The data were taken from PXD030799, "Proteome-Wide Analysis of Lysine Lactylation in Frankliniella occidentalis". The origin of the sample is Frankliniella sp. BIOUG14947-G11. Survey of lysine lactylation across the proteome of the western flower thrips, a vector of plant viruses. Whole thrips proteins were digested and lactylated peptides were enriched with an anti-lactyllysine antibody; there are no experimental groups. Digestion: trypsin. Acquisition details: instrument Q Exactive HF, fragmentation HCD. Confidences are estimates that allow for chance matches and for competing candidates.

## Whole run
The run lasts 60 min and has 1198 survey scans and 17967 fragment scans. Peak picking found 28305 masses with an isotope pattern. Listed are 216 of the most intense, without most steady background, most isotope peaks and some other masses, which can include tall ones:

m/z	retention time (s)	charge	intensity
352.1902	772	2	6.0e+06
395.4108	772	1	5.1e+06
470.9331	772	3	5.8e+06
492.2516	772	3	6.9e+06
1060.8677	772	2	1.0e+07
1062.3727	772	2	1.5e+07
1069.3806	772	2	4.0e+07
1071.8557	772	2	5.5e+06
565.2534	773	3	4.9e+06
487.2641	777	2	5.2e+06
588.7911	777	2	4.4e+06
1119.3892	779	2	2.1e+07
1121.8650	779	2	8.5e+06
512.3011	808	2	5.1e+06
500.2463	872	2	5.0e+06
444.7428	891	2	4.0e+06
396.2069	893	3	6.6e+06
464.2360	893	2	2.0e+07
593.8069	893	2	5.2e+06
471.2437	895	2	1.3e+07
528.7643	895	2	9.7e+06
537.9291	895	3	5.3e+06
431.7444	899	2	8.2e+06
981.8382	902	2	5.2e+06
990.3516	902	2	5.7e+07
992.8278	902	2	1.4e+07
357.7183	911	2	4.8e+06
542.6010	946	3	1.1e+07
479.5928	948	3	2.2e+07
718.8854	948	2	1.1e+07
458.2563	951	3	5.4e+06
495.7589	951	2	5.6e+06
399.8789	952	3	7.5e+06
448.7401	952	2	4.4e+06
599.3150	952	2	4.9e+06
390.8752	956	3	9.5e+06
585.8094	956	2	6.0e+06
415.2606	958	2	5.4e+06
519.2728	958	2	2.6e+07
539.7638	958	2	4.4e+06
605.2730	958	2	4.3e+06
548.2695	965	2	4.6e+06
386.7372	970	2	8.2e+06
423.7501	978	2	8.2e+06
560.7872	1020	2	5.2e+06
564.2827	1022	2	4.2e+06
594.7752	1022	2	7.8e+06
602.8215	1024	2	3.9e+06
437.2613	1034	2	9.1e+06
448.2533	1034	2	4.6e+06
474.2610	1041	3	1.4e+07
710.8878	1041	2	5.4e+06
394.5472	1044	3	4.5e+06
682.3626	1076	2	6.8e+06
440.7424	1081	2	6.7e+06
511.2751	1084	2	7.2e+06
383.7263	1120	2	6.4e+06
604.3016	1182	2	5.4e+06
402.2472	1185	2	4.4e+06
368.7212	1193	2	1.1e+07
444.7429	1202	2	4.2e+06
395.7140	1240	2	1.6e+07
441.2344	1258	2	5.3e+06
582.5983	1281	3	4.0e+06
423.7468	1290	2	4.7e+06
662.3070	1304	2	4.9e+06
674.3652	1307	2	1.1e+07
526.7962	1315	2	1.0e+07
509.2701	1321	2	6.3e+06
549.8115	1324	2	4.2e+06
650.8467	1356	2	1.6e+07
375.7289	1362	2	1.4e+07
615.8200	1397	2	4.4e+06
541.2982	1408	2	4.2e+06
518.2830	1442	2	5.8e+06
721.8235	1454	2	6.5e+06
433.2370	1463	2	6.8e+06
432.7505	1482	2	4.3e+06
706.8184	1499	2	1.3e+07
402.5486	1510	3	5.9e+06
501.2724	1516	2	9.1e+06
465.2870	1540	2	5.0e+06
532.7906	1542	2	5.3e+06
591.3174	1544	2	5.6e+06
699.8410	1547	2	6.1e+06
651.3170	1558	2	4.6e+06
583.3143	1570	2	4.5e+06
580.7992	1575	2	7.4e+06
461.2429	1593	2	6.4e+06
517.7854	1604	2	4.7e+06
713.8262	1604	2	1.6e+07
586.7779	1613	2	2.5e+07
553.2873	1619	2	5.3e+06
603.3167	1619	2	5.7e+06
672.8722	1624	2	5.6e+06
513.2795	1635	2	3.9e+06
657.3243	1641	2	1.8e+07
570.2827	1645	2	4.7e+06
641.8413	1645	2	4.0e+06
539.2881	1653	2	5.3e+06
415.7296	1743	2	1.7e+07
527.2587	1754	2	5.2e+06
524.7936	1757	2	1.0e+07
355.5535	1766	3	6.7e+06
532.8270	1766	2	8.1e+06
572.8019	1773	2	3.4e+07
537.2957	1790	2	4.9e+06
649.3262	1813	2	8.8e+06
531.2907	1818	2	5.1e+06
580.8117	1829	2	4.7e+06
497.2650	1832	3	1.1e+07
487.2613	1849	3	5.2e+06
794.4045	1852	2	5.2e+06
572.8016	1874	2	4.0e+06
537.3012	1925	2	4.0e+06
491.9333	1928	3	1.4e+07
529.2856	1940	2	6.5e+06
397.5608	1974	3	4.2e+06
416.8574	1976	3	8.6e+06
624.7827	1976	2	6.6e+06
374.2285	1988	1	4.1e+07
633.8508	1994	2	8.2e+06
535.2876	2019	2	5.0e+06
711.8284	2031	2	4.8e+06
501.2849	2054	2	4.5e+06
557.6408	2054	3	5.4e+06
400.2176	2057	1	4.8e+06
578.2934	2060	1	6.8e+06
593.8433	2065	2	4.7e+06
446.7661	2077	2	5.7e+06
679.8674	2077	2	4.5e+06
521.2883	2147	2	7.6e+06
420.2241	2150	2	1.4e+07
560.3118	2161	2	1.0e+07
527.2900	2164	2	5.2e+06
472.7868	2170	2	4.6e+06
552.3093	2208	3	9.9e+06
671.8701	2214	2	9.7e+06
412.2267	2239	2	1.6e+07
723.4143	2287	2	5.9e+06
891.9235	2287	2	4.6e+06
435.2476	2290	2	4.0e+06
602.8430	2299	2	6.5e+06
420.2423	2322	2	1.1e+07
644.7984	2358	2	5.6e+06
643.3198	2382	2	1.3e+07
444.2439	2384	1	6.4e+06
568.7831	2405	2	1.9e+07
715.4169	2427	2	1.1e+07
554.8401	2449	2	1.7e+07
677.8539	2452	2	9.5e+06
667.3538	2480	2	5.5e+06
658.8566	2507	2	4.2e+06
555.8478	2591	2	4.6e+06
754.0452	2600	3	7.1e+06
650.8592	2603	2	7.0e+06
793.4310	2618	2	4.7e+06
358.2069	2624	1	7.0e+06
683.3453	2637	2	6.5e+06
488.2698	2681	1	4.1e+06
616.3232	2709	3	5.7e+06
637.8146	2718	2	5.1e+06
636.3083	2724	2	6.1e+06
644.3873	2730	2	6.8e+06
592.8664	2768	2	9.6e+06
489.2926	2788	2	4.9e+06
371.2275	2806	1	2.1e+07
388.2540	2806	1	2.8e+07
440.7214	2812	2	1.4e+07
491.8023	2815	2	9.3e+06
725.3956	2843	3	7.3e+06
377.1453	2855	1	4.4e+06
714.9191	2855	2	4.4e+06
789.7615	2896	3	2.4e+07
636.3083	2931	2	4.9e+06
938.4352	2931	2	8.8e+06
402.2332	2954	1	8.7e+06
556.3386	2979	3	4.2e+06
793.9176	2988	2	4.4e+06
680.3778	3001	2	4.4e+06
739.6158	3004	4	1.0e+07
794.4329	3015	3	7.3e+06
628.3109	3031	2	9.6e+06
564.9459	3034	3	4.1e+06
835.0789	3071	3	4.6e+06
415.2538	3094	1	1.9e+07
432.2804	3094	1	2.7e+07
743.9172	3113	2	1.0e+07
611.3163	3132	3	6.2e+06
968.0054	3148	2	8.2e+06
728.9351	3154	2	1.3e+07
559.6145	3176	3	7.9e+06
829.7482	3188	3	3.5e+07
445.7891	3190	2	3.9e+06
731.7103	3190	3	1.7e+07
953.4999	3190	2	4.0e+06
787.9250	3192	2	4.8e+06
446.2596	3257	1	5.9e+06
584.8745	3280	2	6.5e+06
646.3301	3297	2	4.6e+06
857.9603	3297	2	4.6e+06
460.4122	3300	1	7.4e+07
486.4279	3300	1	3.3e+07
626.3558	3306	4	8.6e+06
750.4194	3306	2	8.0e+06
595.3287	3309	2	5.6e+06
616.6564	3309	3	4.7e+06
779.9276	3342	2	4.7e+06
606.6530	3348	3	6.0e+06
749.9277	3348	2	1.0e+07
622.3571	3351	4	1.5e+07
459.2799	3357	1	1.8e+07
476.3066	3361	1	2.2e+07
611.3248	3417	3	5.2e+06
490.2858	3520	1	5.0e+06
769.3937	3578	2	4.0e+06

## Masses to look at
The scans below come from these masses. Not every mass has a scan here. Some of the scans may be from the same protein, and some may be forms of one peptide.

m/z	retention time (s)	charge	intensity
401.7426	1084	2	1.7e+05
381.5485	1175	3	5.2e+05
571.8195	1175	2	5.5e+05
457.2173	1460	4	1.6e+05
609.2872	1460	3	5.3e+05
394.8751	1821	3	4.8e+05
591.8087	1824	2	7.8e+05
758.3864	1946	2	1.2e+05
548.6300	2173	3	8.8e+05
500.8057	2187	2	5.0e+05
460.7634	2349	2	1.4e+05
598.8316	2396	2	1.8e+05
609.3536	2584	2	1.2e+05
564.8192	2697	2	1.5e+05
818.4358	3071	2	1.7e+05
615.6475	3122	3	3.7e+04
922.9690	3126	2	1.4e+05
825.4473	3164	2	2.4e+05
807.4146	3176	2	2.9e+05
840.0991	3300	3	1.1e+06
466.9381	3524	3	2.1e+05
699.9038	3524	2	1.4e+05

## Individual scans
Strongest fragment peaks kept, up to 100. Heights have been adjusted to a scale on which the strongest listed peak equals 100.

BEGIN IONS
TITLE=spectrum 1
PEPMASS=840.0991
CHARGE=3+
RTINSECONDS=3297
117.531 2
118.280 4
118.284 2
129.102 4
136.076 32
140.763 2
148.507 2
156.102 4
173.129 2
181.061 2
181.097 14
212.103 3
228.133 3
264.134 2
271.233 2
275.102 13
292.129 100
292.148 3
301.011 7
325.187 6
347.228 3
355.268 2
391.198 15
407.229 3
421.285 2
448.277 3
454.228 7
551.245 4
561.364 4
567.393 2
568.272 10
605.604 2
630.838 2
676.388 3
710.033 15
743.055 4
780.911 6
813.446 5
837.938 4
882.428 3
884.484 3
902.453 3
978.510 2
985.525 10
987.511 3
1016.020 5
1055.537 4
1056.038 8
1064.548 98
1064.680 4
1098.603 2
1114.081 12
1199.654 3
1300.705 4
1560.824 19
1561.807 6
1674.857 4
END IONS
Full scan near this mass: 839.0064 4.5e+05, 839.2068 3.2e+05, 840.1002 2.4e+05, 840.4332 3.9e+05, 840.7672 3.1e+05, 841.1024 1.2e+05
Possible peptides:
1. YQVPGGLENPYTTLTAHDLTK[Lactyl]K, 0.90
Protein: Alpha-actinin, sarcomeric (LOC113207941, A0A6J1SIE8, Frankliniella occidentalis)
Marked peaks: y1-H2O at 129.102, immonium Y at 136.076, int NP at 212.103, int QV at 228.133, a2 at 264.134, b2-NH3 at 275.102, b2 at 292.129, int QVP at 325.187, y2 at 347.228, b3 at 391.198, y6^2 at 407.229, y3 at 448.277, int LENP at 454.228, y4 at 561.364, int PGGLEN at 568.272, y5 at 676.388, y19^3 at 710.033, y20^3 at 743.055, y13^2 at 780.911, y6 at 813.446, y14^2 at 837.938, y7 at 884.484, y15^2 at 902.453, y17-H2O^2 at 978.510, y8 at 985.525, y17^2 at 987.511, y18^2 at 1016.020, y19-H2O^2 at 1055.537, y19-NH3^2 at 1056.038, y19^2 at 1064.548, y9 at 1098.603, y20^2 at 1114.081, y10 at 1199.654, y11 at 1300.705, y13 at 1560.824, y14 at 1674.857

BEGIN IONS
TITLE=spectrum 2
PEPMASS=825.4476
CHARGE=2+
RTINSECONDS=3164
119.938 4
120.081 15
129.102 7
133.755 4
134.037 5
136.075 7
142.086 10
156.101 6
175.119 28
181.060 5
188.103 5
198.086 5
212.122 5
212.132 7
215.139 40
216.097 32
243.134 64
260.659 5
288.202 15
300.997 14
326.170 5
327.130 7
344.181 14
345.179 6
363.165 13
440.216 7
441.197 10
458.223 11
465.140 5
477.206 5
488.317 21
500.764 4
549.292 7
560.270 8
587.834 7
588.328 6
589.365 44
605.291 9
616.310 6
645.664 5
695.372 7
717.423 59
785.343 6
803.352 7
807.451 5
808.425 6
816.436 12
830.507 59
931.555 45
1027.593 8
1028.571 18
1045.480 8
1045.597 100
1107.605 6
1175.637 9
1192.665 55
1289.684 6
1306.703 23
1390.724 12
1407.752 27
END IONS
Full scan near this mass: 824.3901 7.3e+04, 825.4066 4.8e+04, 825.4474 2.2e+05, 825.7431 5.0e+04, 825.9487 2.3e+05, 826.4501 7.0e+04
Possible peptides:
1. LETNFNTLQTK[Lactyl]LR, 0.90
Protein: Alpha-actinin, sarcomeric (LOC113207941, A0A6J1SIE8, Frankliniella occidentalis)
Marked peaks: immonium F at 120.081, y1 at 175.119, int TN-CO at 188.103, int TN-H2O at 198.086, a2 at 215.139, int TN at 216.097, b2 at 243.134, y2 at 288.202, b3-H2O at 326.170, b3 at 344.181, int TNF at 363.165, b4-H2O at 440.216, b4-NH3 at 441.197, b4 at 458.223, int TNFN at 477.206, y3 at 488.317, y9-H2O^2 at 587.834, y9-NH3^2 at 588.328, y4 at 589.365, b5 at 605.291, y11-H2O^2 at 695.372, y5 at 717.423, b7-NH3 at 803.352, prec-H2O^2 at 816.436, y6 at 830.507, y7 at 931.555, y8-H2O at 1027.593, y8-NH3 at 1028.571, y8 at 1045.597, y9-NH3 at 1175.637, y9 at 1192.665, y10-NH3 at 1289.684, y10 at 1306.703, y11-NH3 at 1390.724, y11 at 1407.752

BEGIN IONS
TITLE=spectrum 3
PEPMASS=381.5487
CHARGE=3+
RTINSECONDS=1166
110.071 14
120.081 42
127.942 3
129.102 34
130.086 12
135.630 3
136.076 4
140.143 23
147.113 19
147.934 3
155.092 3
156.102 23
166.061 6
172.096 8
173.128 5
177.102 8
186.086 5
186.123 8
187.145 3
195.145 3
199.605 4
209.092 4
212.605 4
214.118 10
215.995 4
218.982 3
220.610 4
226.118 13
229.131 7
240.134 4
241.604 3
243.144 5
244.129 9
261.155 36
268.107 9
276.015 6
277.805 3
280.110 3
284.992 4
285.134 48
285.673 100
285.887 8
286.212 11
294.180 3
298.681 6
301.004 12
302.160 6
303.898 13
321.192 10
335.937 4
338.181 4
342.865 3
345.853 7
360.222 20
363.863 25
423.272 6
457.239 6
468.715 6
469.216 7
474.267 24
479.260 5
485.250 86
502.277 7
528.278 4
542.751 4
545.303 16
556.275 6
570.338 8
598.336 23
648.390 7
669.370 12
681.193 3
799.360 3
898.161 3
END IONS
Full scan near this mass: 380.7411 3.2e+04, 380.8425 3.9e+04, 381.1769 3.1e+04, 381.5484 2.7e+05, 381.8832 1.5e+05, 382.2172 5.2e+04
Possible peptides:
1. FHK[Lactyl]IANVNK, 0.90
Protein: Alpha-actinin, sarcomeric (LOC113207941, A0A6J1SIE8, Frankliniella occidentalis)
Marked peaks: immonium H at 110.071, immonium F at 120.081, y1-H2O at 129.102, y1-NH3 at 130.086, y1 at 147.113, int AN at 186.086, int NV-CO at 186.123, int NV at 214.118, y2-H2O at 243.144, y2-NH3 at 244.129, y2 at 261.155, b2 at 285.134, int HK[Lactyl] at 338.181, y3 at 360.222, y4-NH3 at 457.239, y4 at 474.267, b3 at 485.250, y5-NH3 at 528.278, y5 at 545.303, a4 at 570.338, b4 at 598.336, b5 at 669.370

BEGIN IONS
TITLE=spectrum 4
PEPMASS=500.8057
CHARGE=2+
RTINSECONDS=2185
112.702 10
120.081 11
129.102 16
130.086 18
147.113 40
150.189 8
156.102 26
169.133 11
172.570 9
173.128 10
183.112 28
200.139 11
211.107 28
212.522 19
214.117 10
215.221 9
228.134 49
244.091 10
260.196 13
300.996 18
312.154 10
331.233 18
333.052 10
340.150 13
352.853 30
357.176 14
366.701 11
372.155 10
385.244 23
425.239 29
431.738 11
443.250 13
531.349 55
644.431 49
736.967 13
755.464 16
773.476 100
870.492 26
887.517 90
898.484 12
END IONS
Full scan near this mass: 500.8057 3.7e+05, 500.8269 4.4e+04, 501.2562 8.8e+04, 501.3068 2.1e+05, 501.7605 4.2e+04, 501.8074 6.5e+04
Possible peptides:
1. LNELK[Lactyl]ALK, 0.90
Protein: Alpha-actinin, sarcomeric (LOC113207941, A0A6J1SIE8, Frankliniella occidentalis)
Marked peaks: y1-H2O at 129.102, y1-NH3 at 130.086, y1 at 147.113, a2 at 200.139, b2-NH3 at 211.107, b2 at 228.134, int NE at 244.091, y2 at 260.196, y3 at 331.233, b3-NH3 at 340.150, b3 at 357.176, int LK[Lactyl]A at 385.244, int ELK[Lactyl]-H2O at 425.239, int ELK[Lactyl] at 443.250, y4 at 531.349, y5 at 644.431, y6-H2O at 755.464, y6 at 773.476, y7-NH3 at 870.492, y7 at 887.517

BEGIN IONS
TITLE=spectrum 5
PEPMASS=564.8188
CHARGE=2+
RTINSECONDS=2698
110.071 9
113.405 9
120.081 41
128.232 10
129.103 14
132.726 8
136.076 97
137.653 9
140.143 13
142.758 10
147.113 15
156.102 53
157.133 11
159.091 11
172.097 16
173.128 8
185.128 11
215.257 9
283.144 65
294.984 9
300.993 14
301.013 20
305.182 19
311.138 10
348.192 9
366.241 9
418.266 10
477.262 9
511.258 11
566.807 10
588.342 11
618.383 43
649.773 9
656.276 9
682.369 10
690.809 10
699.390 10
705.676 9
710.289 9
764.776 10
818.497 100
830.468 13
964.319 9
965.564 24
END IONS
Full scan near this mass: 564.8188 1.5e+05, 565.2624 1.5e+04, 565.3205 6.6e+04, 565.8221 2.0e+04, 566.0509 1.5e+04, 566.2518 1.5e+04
Possible peptides:
1. YFK[Lactyl]SLIGTK, 0.90
Protein: Vigilin (LOC113201772, A0A6J1RST5, Frankliniella occidentalis)
Marked peaks: immonium F at 120.081, y1-H2O at 129.103, immonium Y at 136.076, y1 at 147.113, a2 at 283.144, y3 at 305.182, b2 at 311.138, int FK[Lactyl] at 348.192, y4 at 418.266, b3 at 511.258, y6 at 618.383, y7 at 818.497, y8 at 965.564

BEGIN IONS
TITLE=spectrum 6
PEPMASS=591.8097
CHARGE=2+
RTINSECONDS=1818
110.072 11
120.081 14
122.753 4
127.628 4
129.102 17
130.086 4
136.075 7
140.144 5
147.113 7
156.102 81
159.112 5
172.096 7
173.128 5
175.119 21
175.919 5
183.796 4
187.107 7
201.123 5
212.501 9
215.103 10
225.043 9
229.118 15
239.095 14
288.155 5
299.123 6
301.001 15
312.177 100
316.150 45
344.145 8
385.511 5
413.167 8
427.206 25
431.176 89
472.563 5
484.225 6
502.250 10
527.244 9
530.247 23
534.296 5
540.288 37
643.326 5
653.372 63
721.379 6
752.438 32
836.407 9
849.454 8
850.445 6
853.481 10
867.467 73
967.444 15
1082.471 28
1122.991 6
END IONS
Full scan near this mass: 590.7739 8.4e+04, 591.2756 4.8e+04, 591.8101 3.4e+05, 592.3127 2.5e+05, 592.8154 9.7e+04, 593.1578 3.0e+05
Possible peptides:
1. DK[Lactyl]DVIIDHR, 0.90
Protein: Vigilin (LOC113201772, A0A6J1RST5, Frankliniella occidentalis)
Marked peaks: immonium H at 110.072, y1 at 175.119, int DV-CO at 187.107, int ID-CO at 201.123, int DV at 215.103, int ID at 229.118, a2 at 288.155, b2-NH3 at 299.123, y2 at 312.177, b2 at 316.150, b3-H2O at 413.167, y3 at 427.206, b3 at 431.176, a4 at 502.250, b4 at 530.247, y8^2 at 534.296, y4 at 540.288, b5 at 643.326, y5 at 653.372, y6 at 752.438, y7-H2O at 849.454, y7-NH3 at 850.445, y7 at 867.467

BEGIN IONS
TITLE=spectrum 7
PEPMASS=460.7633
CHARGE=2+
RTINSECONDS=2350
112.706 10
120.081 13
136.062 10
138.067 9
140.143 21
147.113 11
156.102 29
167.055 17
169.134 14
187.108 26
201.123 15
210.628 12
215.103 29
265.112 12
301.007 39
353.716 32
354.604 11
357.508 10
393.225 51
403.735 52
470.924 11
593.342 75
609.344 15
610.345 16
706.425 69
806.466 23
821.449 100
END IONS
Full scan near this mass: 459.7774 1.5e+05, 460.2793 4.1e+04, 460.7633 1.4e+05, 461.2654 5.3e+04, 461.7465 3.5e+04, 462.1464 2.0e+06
Possible peptides:
1. VDIK[Lactyl]FAR, 0.90
Protein: Vigilin (LOC113201772, A0A6J1RST5, Frankliniella occidentalis)
Marked peaks: immonium F at 120.081, a2 at 187.108, b2 at 215.103, y5^2 at 353.716, y3 at 393.225, y4 at 593.342, y5 at 706.425, y6 at 821.449

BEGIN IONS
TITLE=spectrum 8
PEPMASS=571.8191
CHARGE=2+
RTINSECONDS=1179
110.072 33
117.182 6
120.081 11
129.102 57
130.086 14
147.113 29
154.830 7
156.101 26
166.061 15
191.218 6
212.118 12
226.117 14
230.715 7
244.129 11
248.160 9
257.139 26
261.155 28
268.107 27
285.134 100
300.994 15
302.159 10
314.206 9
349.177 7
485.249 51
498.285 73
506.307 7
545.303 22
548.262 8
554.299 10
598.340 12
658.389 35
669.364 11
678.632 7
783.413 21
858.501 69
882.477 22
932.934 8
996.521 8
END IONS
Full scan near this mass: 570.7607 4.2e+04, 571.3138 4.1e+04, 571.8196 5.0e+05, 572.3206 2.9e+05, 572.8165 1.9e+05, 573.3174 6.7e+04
The same neutral mass as scan 3, at another charge and at about the same time. Recurring here: that scan's b2, b3, b4, b5, y1, y2 and y5.
Possible peptides:
1. FHK[Lactyl]IANVNK, 0.90
Protein: Alpha-actinin, sarcomeric (LOC113207941, A0A6J1SIE8, Frankliniella occidentalis)
Marked peaks: immonium H at 110.072, immonium F at 120.081, y1-H2O at 129.102, y1-NH3 at 130.086, y1 at 147.113, y2-NH3 at 244.129, a2 at 257.139, y2 at 261.155, b2 at 285.134, int K[Lactyl]I at 314.206, b3 at 485.249, y8^2 at 498.285, y5 at 545.303, b4 at 598.340, y6 at 658.389, b5 at 669.364, b6 at 783.413, y7 at 858.501, b7 at 882.477, b8 at 996.521

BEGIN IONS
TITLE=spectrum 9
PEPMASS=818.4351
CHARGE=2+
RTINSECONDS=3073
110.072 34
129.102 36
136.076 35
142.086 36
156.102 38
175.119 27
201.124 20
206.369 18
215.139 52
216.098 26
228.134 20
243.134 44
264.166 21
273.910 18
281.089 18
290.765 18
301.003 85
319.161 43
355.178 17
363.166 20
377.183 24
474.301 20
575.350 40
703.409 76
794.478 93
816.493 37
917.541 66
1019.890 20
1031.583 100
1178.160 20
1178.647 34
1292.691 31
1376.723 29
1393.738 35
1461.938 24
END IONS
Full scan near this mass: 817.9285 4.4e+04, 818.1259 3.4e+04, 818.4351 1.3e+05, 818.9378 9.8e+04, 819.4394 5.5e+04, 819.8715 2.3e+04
Compared with scan 2, this peptide measures about 14.02 Da lighter. The peaks in common include scan 2's b2 and y1. Moved by the same mass: that scan's y3 to 474.301, y4 to 575.350, y5 to 703.409, y6 to 816.493, y7 to 917.541.
Possible peptides:
1. LETNFNTLQTK[Carboxymethyl]LR, 0.75
Protein: Alpha-actinin, sarcomeric (LOC113207941, A0A6J1SIE8, Frankliniella occidentalis), if the peptide is right
Marked peaks: y1 at 175.119, a2 at 215.139, int TN at 216.098, b2 at 243.134, int TNF at 363.166, y3 at 474.301, y4 at 575.350, y5 at 703.409, y6 at 816.493, y7 at 917.541, y8 at 1031.583, y9 at 1178.647, y10 at 1292.691, y11-NH3 at 1376.723, y11 at 1393.738

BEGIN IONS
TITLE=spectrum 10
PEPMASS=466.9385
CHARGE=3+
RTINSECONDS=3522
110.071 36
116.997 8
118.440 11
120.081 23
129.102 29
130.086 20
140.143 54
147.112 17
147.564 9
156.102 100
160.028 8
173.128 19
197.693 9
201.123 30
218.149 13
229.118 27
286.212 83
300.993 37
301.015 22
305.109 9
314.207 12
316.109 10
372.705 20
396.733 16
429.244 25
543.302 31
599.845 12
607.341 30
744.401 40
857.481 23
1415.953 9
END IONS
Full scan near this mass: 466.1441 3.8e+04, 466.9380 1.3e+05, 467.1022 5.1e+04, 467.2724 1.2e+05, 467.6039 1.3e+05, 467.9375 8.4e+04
Possible peptides:
1. K[Lactyl]IDILHLEFAK, 0.90
Protein: Alpha-actinin, sarcomeric (LOC113207941, A0A6J1SIE8, Frankliniella occidentalis)
Marked peaks: immonium H at 110.071, immonium F at 120.081, y1-H2O at 129.102, y1-NH3 at 130.086, y1 at 147.112, a1 at 173.128, y2-NH3 at 201.123, y2 at 218.149, int ID at 229.118, a2 at 286.212, b2 at 314.207, y6^2 at 372.705, b6^2 at 396.733, y7^2 at 429.244, y9^2 at 543.302, y10^2 at 599.845, y5 at 607.341, y6 at 744.401, y7 at 857.481

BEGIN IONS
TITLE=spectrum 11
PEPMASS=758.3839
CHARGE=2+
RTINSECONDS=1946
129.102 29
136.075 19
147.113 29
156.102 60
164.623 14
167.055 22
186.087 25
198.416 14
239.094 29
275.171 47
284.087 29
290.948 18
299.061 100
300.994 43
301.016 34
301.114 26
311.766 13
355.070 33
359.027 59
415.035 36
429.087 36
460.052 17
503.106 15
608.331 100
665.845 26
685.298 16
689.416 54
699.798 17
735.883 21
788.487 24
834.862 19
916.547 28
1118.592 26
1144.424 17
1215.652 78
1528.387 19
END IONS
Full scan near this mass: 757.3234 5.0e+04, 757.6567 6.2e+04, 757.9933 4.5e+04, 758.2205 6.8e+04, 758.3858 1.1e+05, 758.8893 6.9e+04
Possible peptides:
1. ANDPSDQVTLK[Lactyl]GAK, 0.85
Protein: Vigilin (LOC113201772, A0A6J1RST5, Frankliniella occidentalis)
Marked peaks: y1-H2O at 129.102, y1 at 147.113, b2 at 186.087, y3 at 275.171, b3-NH3 at 284.087, b3 at 301.114, y11^2 at 608.331, y12^2 at 665.845, y6 at 689.416, y7 at 788.487, y8 at 916.547, y11 at 1215.652

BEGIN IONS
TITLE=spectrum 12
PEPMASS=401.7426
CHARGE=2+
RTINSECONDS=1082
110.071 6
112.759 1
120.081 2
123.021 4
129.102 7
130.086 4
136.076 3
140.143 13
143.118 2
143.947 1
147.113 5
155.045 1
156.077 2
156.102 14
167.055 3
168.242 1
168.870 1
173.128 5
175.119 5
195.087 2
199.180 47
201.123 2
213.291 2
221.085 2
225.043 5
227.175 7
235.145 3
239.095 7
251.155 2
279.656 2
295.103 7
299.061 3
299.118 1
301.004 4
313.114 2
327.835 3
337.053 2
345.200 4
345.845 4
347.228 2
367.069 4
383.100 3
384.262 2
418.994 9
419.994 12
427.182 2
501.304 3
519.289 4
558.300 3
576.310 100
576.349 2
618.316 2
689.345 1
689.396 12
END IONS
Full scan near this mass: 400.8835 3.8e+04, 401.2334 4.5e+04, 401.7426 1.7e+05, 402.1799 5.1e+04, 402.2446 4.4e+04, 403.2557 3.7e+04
Possible peptides:
1. LLGTRDK, 0.40
2. LIGSK[Lactyl]GR, 0.15
The fragments do not clearly separate these candidates.
Marked peaks for the leading candidate: y1-H2O at 129.102, y1-NH3 at 130.086, y1 at 147.113, a2 at 199.180, b2 at 227.175, y5-H2O^2 at 279.656, y6^2 at 345.200, y4 at 519.289, y5-H2O at 558.300, y5 at 576.310, y6 at 689.396

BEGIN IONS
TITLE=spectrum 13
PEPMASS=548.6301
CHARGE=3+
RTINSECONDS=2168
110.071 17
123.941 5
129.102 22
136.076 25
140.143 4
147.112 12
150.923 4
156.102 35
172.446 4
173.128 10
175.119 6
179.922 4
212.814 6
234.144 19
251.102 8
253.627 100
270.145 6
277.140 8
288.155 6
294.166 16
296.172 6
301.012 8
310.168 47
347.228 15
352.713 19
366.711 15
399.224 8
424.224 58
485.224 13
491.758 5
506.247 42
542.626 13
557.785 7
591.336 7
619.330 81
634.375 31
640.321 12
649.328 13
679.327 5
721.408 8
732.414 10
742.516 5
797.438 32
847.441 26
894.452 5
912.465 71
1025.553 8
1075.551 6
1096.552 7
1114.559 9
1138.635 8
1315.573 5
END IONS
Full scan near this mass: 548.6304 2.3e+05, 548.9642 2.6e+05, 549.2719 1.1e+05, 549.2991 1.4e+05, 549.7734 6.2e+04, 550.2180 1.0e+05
Possible peptides:
1. HRPDLIDYSK[Lactyl]LSK, 0.75
Protein: Alpha-actinin, sarcomeric (LOC113207941, A0A6J1SIE8, Frankliniella occidentalis), if the peptide is right
Marked peaks: immonium H at 110.071, y1-H2O at 129.102, immonium Y at 136.076, y1 at 147.112, y2 at 234.144, int YS at 251.102, b4^2 at 253.627, int SK[Lactyl]-H2O at 270.145, b2-NH3 at 277.140, int SK[Lactyl] at 288.155, b2 at 294.166, b5^2 at 310.168, y3 at 347.228, b6^2 at 366.711, y6^2 at 399.224, b7^2 at 424.224, b4 at 506.247, prec-H2O^3 at 542.626, a5 at 591.336, b5 at 619.330, y5 at 634.375, b10-H2O^2 at 640.321, b10^2 at 649.328, b6 at 732.414, y6 at 797.438, b7 at 847.441, y7-H2O at 894.452, y7 at 912.465, y8 at 1025.553, y9 at 1138.635

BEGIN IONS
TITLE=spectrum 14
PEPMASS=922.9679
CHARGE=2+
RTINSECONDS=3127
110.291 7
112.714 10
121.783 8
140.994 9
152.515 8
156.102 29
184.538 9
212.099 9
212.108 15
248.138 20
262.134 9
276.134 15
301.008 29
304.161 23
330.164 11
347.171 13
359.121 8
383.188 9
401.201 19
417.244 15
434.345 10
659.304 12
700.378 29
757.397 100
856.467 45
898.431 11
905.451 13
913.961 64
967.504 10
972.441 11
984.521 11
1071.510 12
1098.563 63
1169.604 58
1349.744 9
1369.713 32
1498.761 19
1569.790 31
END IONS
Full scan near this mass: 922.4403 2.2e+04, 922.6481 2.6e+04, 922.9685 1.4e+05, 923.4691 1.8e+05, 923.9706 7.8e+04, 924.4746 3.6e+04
Possible peptides:
1. QFAEK[Lactyl]ANQVGPWIER, 0.90
Protein: Alpha-actinin, sarcomeric (LOC113207941, A0A6J1SIE8, Frankliniella occidentalis)
Marked peaks: a2 at 248.138, b2 at 276.134, y2 at 304.161, int EK[Lactyl] at 330.164, b3 at 347.171, int AEK[Lactyl]-H2O at 383.188, int AEK[Lactyl] at 401.201, y3 at 417.244, b5-NH3 at 659.304, y5 at 700.378, y6 at 757.397, y7 at 856.467, prec-H2O^2 at 913.961, y8-NH3 at 967.504, b8-NH3 at 972.441, y8 at 984.521, b9-NH3 at 1071.510, y9 at 1098.563, y10 at 1169.604, y11 at 1369.713, y12 at 1498.761, y13 at 1569.790

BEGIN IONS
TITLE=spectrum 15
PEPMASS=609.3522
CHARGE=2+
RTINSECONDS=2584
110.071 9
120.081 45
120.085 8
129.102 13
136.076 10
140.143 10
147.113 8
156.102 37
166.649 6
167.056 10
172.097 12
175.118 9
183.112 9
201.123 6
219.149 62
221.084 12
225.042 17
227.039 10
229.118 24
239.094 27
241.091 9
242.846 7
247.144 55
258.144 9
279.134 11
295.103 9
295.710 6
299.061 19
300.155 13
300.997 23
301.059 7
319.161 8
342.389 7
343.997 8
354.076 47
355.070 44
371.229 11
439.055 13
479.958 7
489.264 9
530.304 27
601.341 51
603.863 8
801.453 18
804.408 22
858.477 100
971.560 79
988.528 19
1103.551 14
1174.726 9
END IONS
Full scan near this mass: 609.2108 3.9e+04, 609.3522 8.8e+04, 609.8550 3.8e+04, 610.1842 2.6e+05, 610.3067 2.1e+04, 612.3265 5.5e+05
Possible peptides:
1. FVIGK[Lactyl]AGANIR, 0.90
Protein: Vigilin (LOC113201772, A0A6J1RST5, Frankliniella occidentalis)
Marked peaks: immonium F at 120.081, y1 at 175.118, a2 at 219.149, b2 at 247.144, int GK[Lactyl] at 258.144, int IGK[Lactyl] at 371.229, y5 at 530.304, y6 at 601.341, y7 at 801.453, y8 at 858.477, y9 at 971.560

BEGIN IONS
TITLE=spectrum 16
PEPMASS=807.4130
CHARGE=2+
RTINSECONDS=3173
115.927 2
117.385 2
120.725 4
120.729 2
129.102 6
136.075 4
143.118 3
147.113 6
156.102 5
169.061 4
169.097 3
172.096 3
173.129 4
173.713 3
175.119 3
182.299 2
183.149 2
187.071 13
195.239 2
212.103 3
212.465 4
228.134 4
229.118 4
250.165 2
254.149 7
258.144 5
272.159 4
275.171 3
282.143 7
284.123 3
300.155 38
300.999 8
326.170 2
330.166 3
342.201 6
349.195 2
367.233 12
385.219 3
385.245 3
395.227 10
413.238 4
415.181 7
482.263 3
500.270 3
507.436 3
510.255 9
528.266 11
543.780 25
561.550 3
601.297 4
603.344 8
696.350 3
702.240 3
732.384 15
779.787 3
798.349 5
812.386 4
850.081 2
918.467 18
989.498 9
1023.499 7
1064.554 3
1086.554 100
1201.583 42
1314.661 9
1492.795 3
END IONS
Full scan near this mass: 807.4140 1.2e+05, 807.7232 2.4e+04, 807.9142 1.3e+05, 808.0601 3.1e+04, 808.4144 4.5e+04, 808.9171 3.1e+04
Possible peptides:
1. EGLLDPAWEK[Lactyl]QQK, 0.90
Protein: Alpha-actinin, sarcomeric (LOC113207941, A0A6J1SIE8, Frankliniella occidentalis)
Marked peaks: y1-H2O at 129.102, y1 at 147.113, b2-H2O at 169.061, int PA at 169.097, b2 at 187.071, int LD at 229.118, y2-NH3 at 258.144, a3 at 272.159, y2 at 275.171, b3-H2O at 282.143, int DPA at 284.123, b3 at 300.155, int LDP at 326.170, int EK[Lactyl] at 330.166, int LLD at 342.201, y3-H2O at 385.219, a4 at 385.245, b4-H2O at 395.227, b4 at 413.238, a5 at 500.270, b5-H2O at 510.255, b5 at 528.266, y8^2 at 543.780, y9^2 at 601.297, y4 at 603.344, b7 at 696.350, y5 at 732.384, int PAWEK[Lactyl]Q at 812.386, y6 at 918.467, y7 at 989.498, y8 at 1086.554, y9 at 1201.583, y10 at 1314.661

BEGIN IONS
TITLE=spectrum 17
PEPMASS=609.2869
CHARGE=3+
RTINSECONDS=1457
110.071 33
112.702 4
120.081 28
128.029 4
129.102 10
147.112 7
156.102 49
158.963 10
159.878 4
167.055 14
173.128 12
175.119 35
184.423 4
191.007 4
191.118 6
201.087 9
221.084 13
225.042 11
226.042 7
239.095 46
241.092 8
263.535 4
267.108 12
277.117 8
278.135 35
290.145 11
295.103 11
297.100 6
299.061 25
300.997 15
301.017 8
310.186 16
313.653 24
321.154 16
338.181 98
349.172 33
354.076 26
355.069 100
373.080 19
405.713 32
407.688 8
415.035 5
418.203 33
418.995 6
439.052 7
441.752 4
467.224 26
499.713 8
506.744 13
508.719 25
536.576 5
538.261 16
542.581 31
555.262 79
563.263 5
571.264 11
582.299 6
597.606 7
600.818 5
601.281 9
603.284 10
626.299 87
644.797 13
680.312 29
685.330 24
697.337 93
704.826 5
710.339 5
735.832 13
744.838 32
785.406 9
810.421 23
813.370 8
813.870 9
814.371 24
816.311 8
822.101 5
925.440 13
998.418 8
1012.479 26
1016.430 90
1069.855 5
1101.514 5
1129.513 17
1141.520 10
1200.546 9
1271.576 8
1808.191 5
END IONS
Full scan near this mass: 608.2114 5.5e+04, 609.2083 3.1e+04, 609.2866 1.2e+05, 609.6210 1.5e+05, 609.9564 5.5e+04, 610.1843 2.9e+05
Possible peptides:
1. K[Lactyl]HEAFESDLAAHQDR, 0.90
Protein: Alpha-actinin, sarcomeric (LOC113207941, A0A6J1SIE8, Frankliniella occidentalis)
Marked peaks: immonium H at 110.071, immonium F at 120.081, a1 at 173.128, y1 at 175.119, int EA at 201.087, int HE at 267.108, int FE at 277.117, y4^2 at 278.135, y2 at 290.145, a2 at 310.186, y5^2 at 313.653, b2-NH3 at 321.154, b2 at 338.181, y6^2 at 349.172, y7^2 at 405.713, b6^2 at 407.688, y3 at 418.203, b3 at 467.224, b8-H2O^2 at 499.713, y9^2 at 506.744, b8^2 at 508.719, b4 at 538.261, y14^3 at 542.581, y4 at 555.262, y10^2 at 571.264, prec-H2O^3 at 603.284, y5 at 626.299, y11^2 at 644.797, y12^2 at 680.312, b5 at 685.330, y6 at 697.337, b12^2 at 704.826, y13-H2O^2 at 735.832, y13^2 at 744.838, y7 at 810.421, y14^2 at 813.370, y14^2 iso1 at 813.870, b6 at 814.371, y8 at 925.440, b8-H2O at 998.418, y9 at 1012.479, b8 at 1016.430, a9 at 1101.514, b9 at 1129.513, y10 at 1141.520, b10 at 1200.546

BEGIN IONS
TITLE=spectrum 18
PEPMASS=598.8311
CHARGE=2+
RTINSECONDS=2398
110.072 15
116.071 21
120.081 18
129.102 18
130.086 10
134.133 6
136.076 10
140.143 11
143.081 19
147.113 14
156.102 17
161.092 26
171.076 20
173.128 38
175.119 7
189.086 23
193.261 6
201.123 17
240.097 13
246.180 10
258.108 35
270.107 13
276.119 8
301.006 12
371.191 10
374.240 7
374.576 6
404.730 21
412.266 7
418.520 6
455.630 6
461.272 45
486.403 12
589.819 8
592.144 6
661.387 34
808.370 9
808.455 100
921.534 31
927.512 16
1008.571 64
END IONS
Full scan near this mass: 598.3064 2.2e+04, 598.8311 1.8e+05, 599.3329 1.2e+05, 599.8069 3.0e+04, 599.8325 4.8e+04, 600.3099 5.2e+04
Possible peptides:
1. STSLFK[Lactyl]SGGLK, 0.90
Protein: Enoyl-[acyl-carrier-protein] reductase, mitochondrial (LOC113202792, A0A6J1S2E5, Frankliniella occidentalis)
Marked peaks: immonium F at 120.081, y1-H2O at 129.102, y1-NH3 at 130.086, y1 at 147.113, a2 at 161.092, b2-H2O at 171.076, int SL-CO at 173.128, b2 at 189.086, int SL at 201.123, b3-H2O at 258.108, b3 at 276.119, b4-H2O at 371.191, y4 at 374.240, y7^2 at 404.730, y5 at 461.272, prec-H2O^2 at 589.819, y6 at 661.387, y7 at 808.455, y8 at 921.534, y9 at 1008.571

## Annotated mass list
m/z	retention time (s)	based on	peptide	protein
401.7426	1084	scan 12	LLGTRDK (only a guess)	-
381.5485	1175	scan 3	FHK[Lactyl]IANVNK	Alpha-actinin, sarcomeric (A0A6J1SIE8)
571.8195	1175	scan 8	FHK[Lactyl]IANVNK	Alpha-actinin, sarcomeric (A0A6J1SIE8)
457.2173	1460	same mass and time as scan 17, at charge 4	K[Lactyl]HEAFESDLAAHQDR	Alpha-actinin, sarcomeric (A0A6J1SIE8)
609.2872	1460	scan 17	K[Lactyl]HEAFESDLAAHQDR	Alpha-actinin, sarcomeric (A0A6J1SIE8)
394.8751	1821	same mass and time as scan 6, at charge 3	DK[Lactyl]DVIIDHR	Vigilin (A0A6J1RST5)
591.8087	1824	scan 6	DK[Lactyl]DVIIDHR	Vigilin (A0A6J1RST5)
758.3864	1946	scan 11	ANDPSDQVTLK[Lactyl]GAK	Vigilin (A0A6J1RST5)
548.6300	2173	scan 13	HRPDLIDYSK[Lactyl]LSK (uncertain)	Alpha-actinin, sarcomeric (A0A6J1SIE8), if the peptide is right
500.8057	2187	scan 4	LNELK[Lactyl]ALK	Alpha-actinin, sarcomeric (A0A6J1SIE8)
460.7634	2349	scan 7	VDIK[Lactyl]FAR	Vigilin (A0A6J1RST5)
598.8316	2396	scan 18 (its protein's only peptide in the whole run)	STSLFK[Lactyl]SGGLK	Enoyl-[acyl-carrier-protein] reductase, mitochondrial (A0A6J1S2E5) (rests on one peptide)
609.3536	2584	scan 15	FVIGK[Lactyl]AGANIR	Vigilin (A0A6J1RST5)
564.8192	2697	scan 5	YFK[Lactyl]SLIGTK	Vigilin (A0A6J1RST5)
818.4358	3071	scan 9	LETNFNTLQTK[Carboxymethyl]LR (uncertain)	Alpha-actinin, sarcomeric (A0A6J1SIE8), if the peptide is right
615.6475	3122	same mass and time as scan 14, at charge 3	QFAEK[Lactyl]ANQVGPWIER	Alpha-actinin, sarcomeric (A0A6J1SIE8)
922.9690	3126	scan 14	QFAEK[Lactyl]ANQVGPWIER	Alpha-actinin, sarcomeric (A0A6J1SIE8)
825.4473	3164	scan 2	LETNFNTLQTK[Lactyl]LR	Alpha-actinin, sarcomeric (A0A6J1SIE8)
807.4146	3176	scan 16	EGLLDPAWEK[Lactyl]QQK	Alpha-actinin, sarcomeric (A0A6J1SIE8)
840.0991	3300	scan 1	YQVPGGLENPYTTLTAHDLTK[Lactyl]K	Alpha-actinin, sarcomeric (A0A6J1SIE8)
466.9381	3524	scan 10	K[Lactyl]IDILHLEFAK	Alpha-actinin, sarcomeric (A0A6J1SIE8)
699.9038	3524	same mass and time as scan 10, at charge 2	K[Lactyl]IDILHLEFAK	Alpha-actinin, sarcomeric (A0A6J1SIE8)

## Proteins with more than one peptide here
- Scans 1, 2, 3, 4, 8, 10, 14, 16 and 17: 8 peptides of Alpha-actinin, sarcomeric (LOC113207941, A0A6J1SIE8, Frankliniella occidentalis). These scans cover residues 27-39, 92-100, 339-351, 432-439, 441-455, 511-521, 587-608 and 639-653 of its 897 residues. Scans 9 and 13 may belong here too.
- Scans 5, 6, 7, 11 and 15: 5 peptides of Vigilin (LOC113201772, A0A6J1RST5, Frankliniella occidentalis). These scans cover residues 490-507, 576-586, 821-834 and 1128-1134 of its 1257 residues.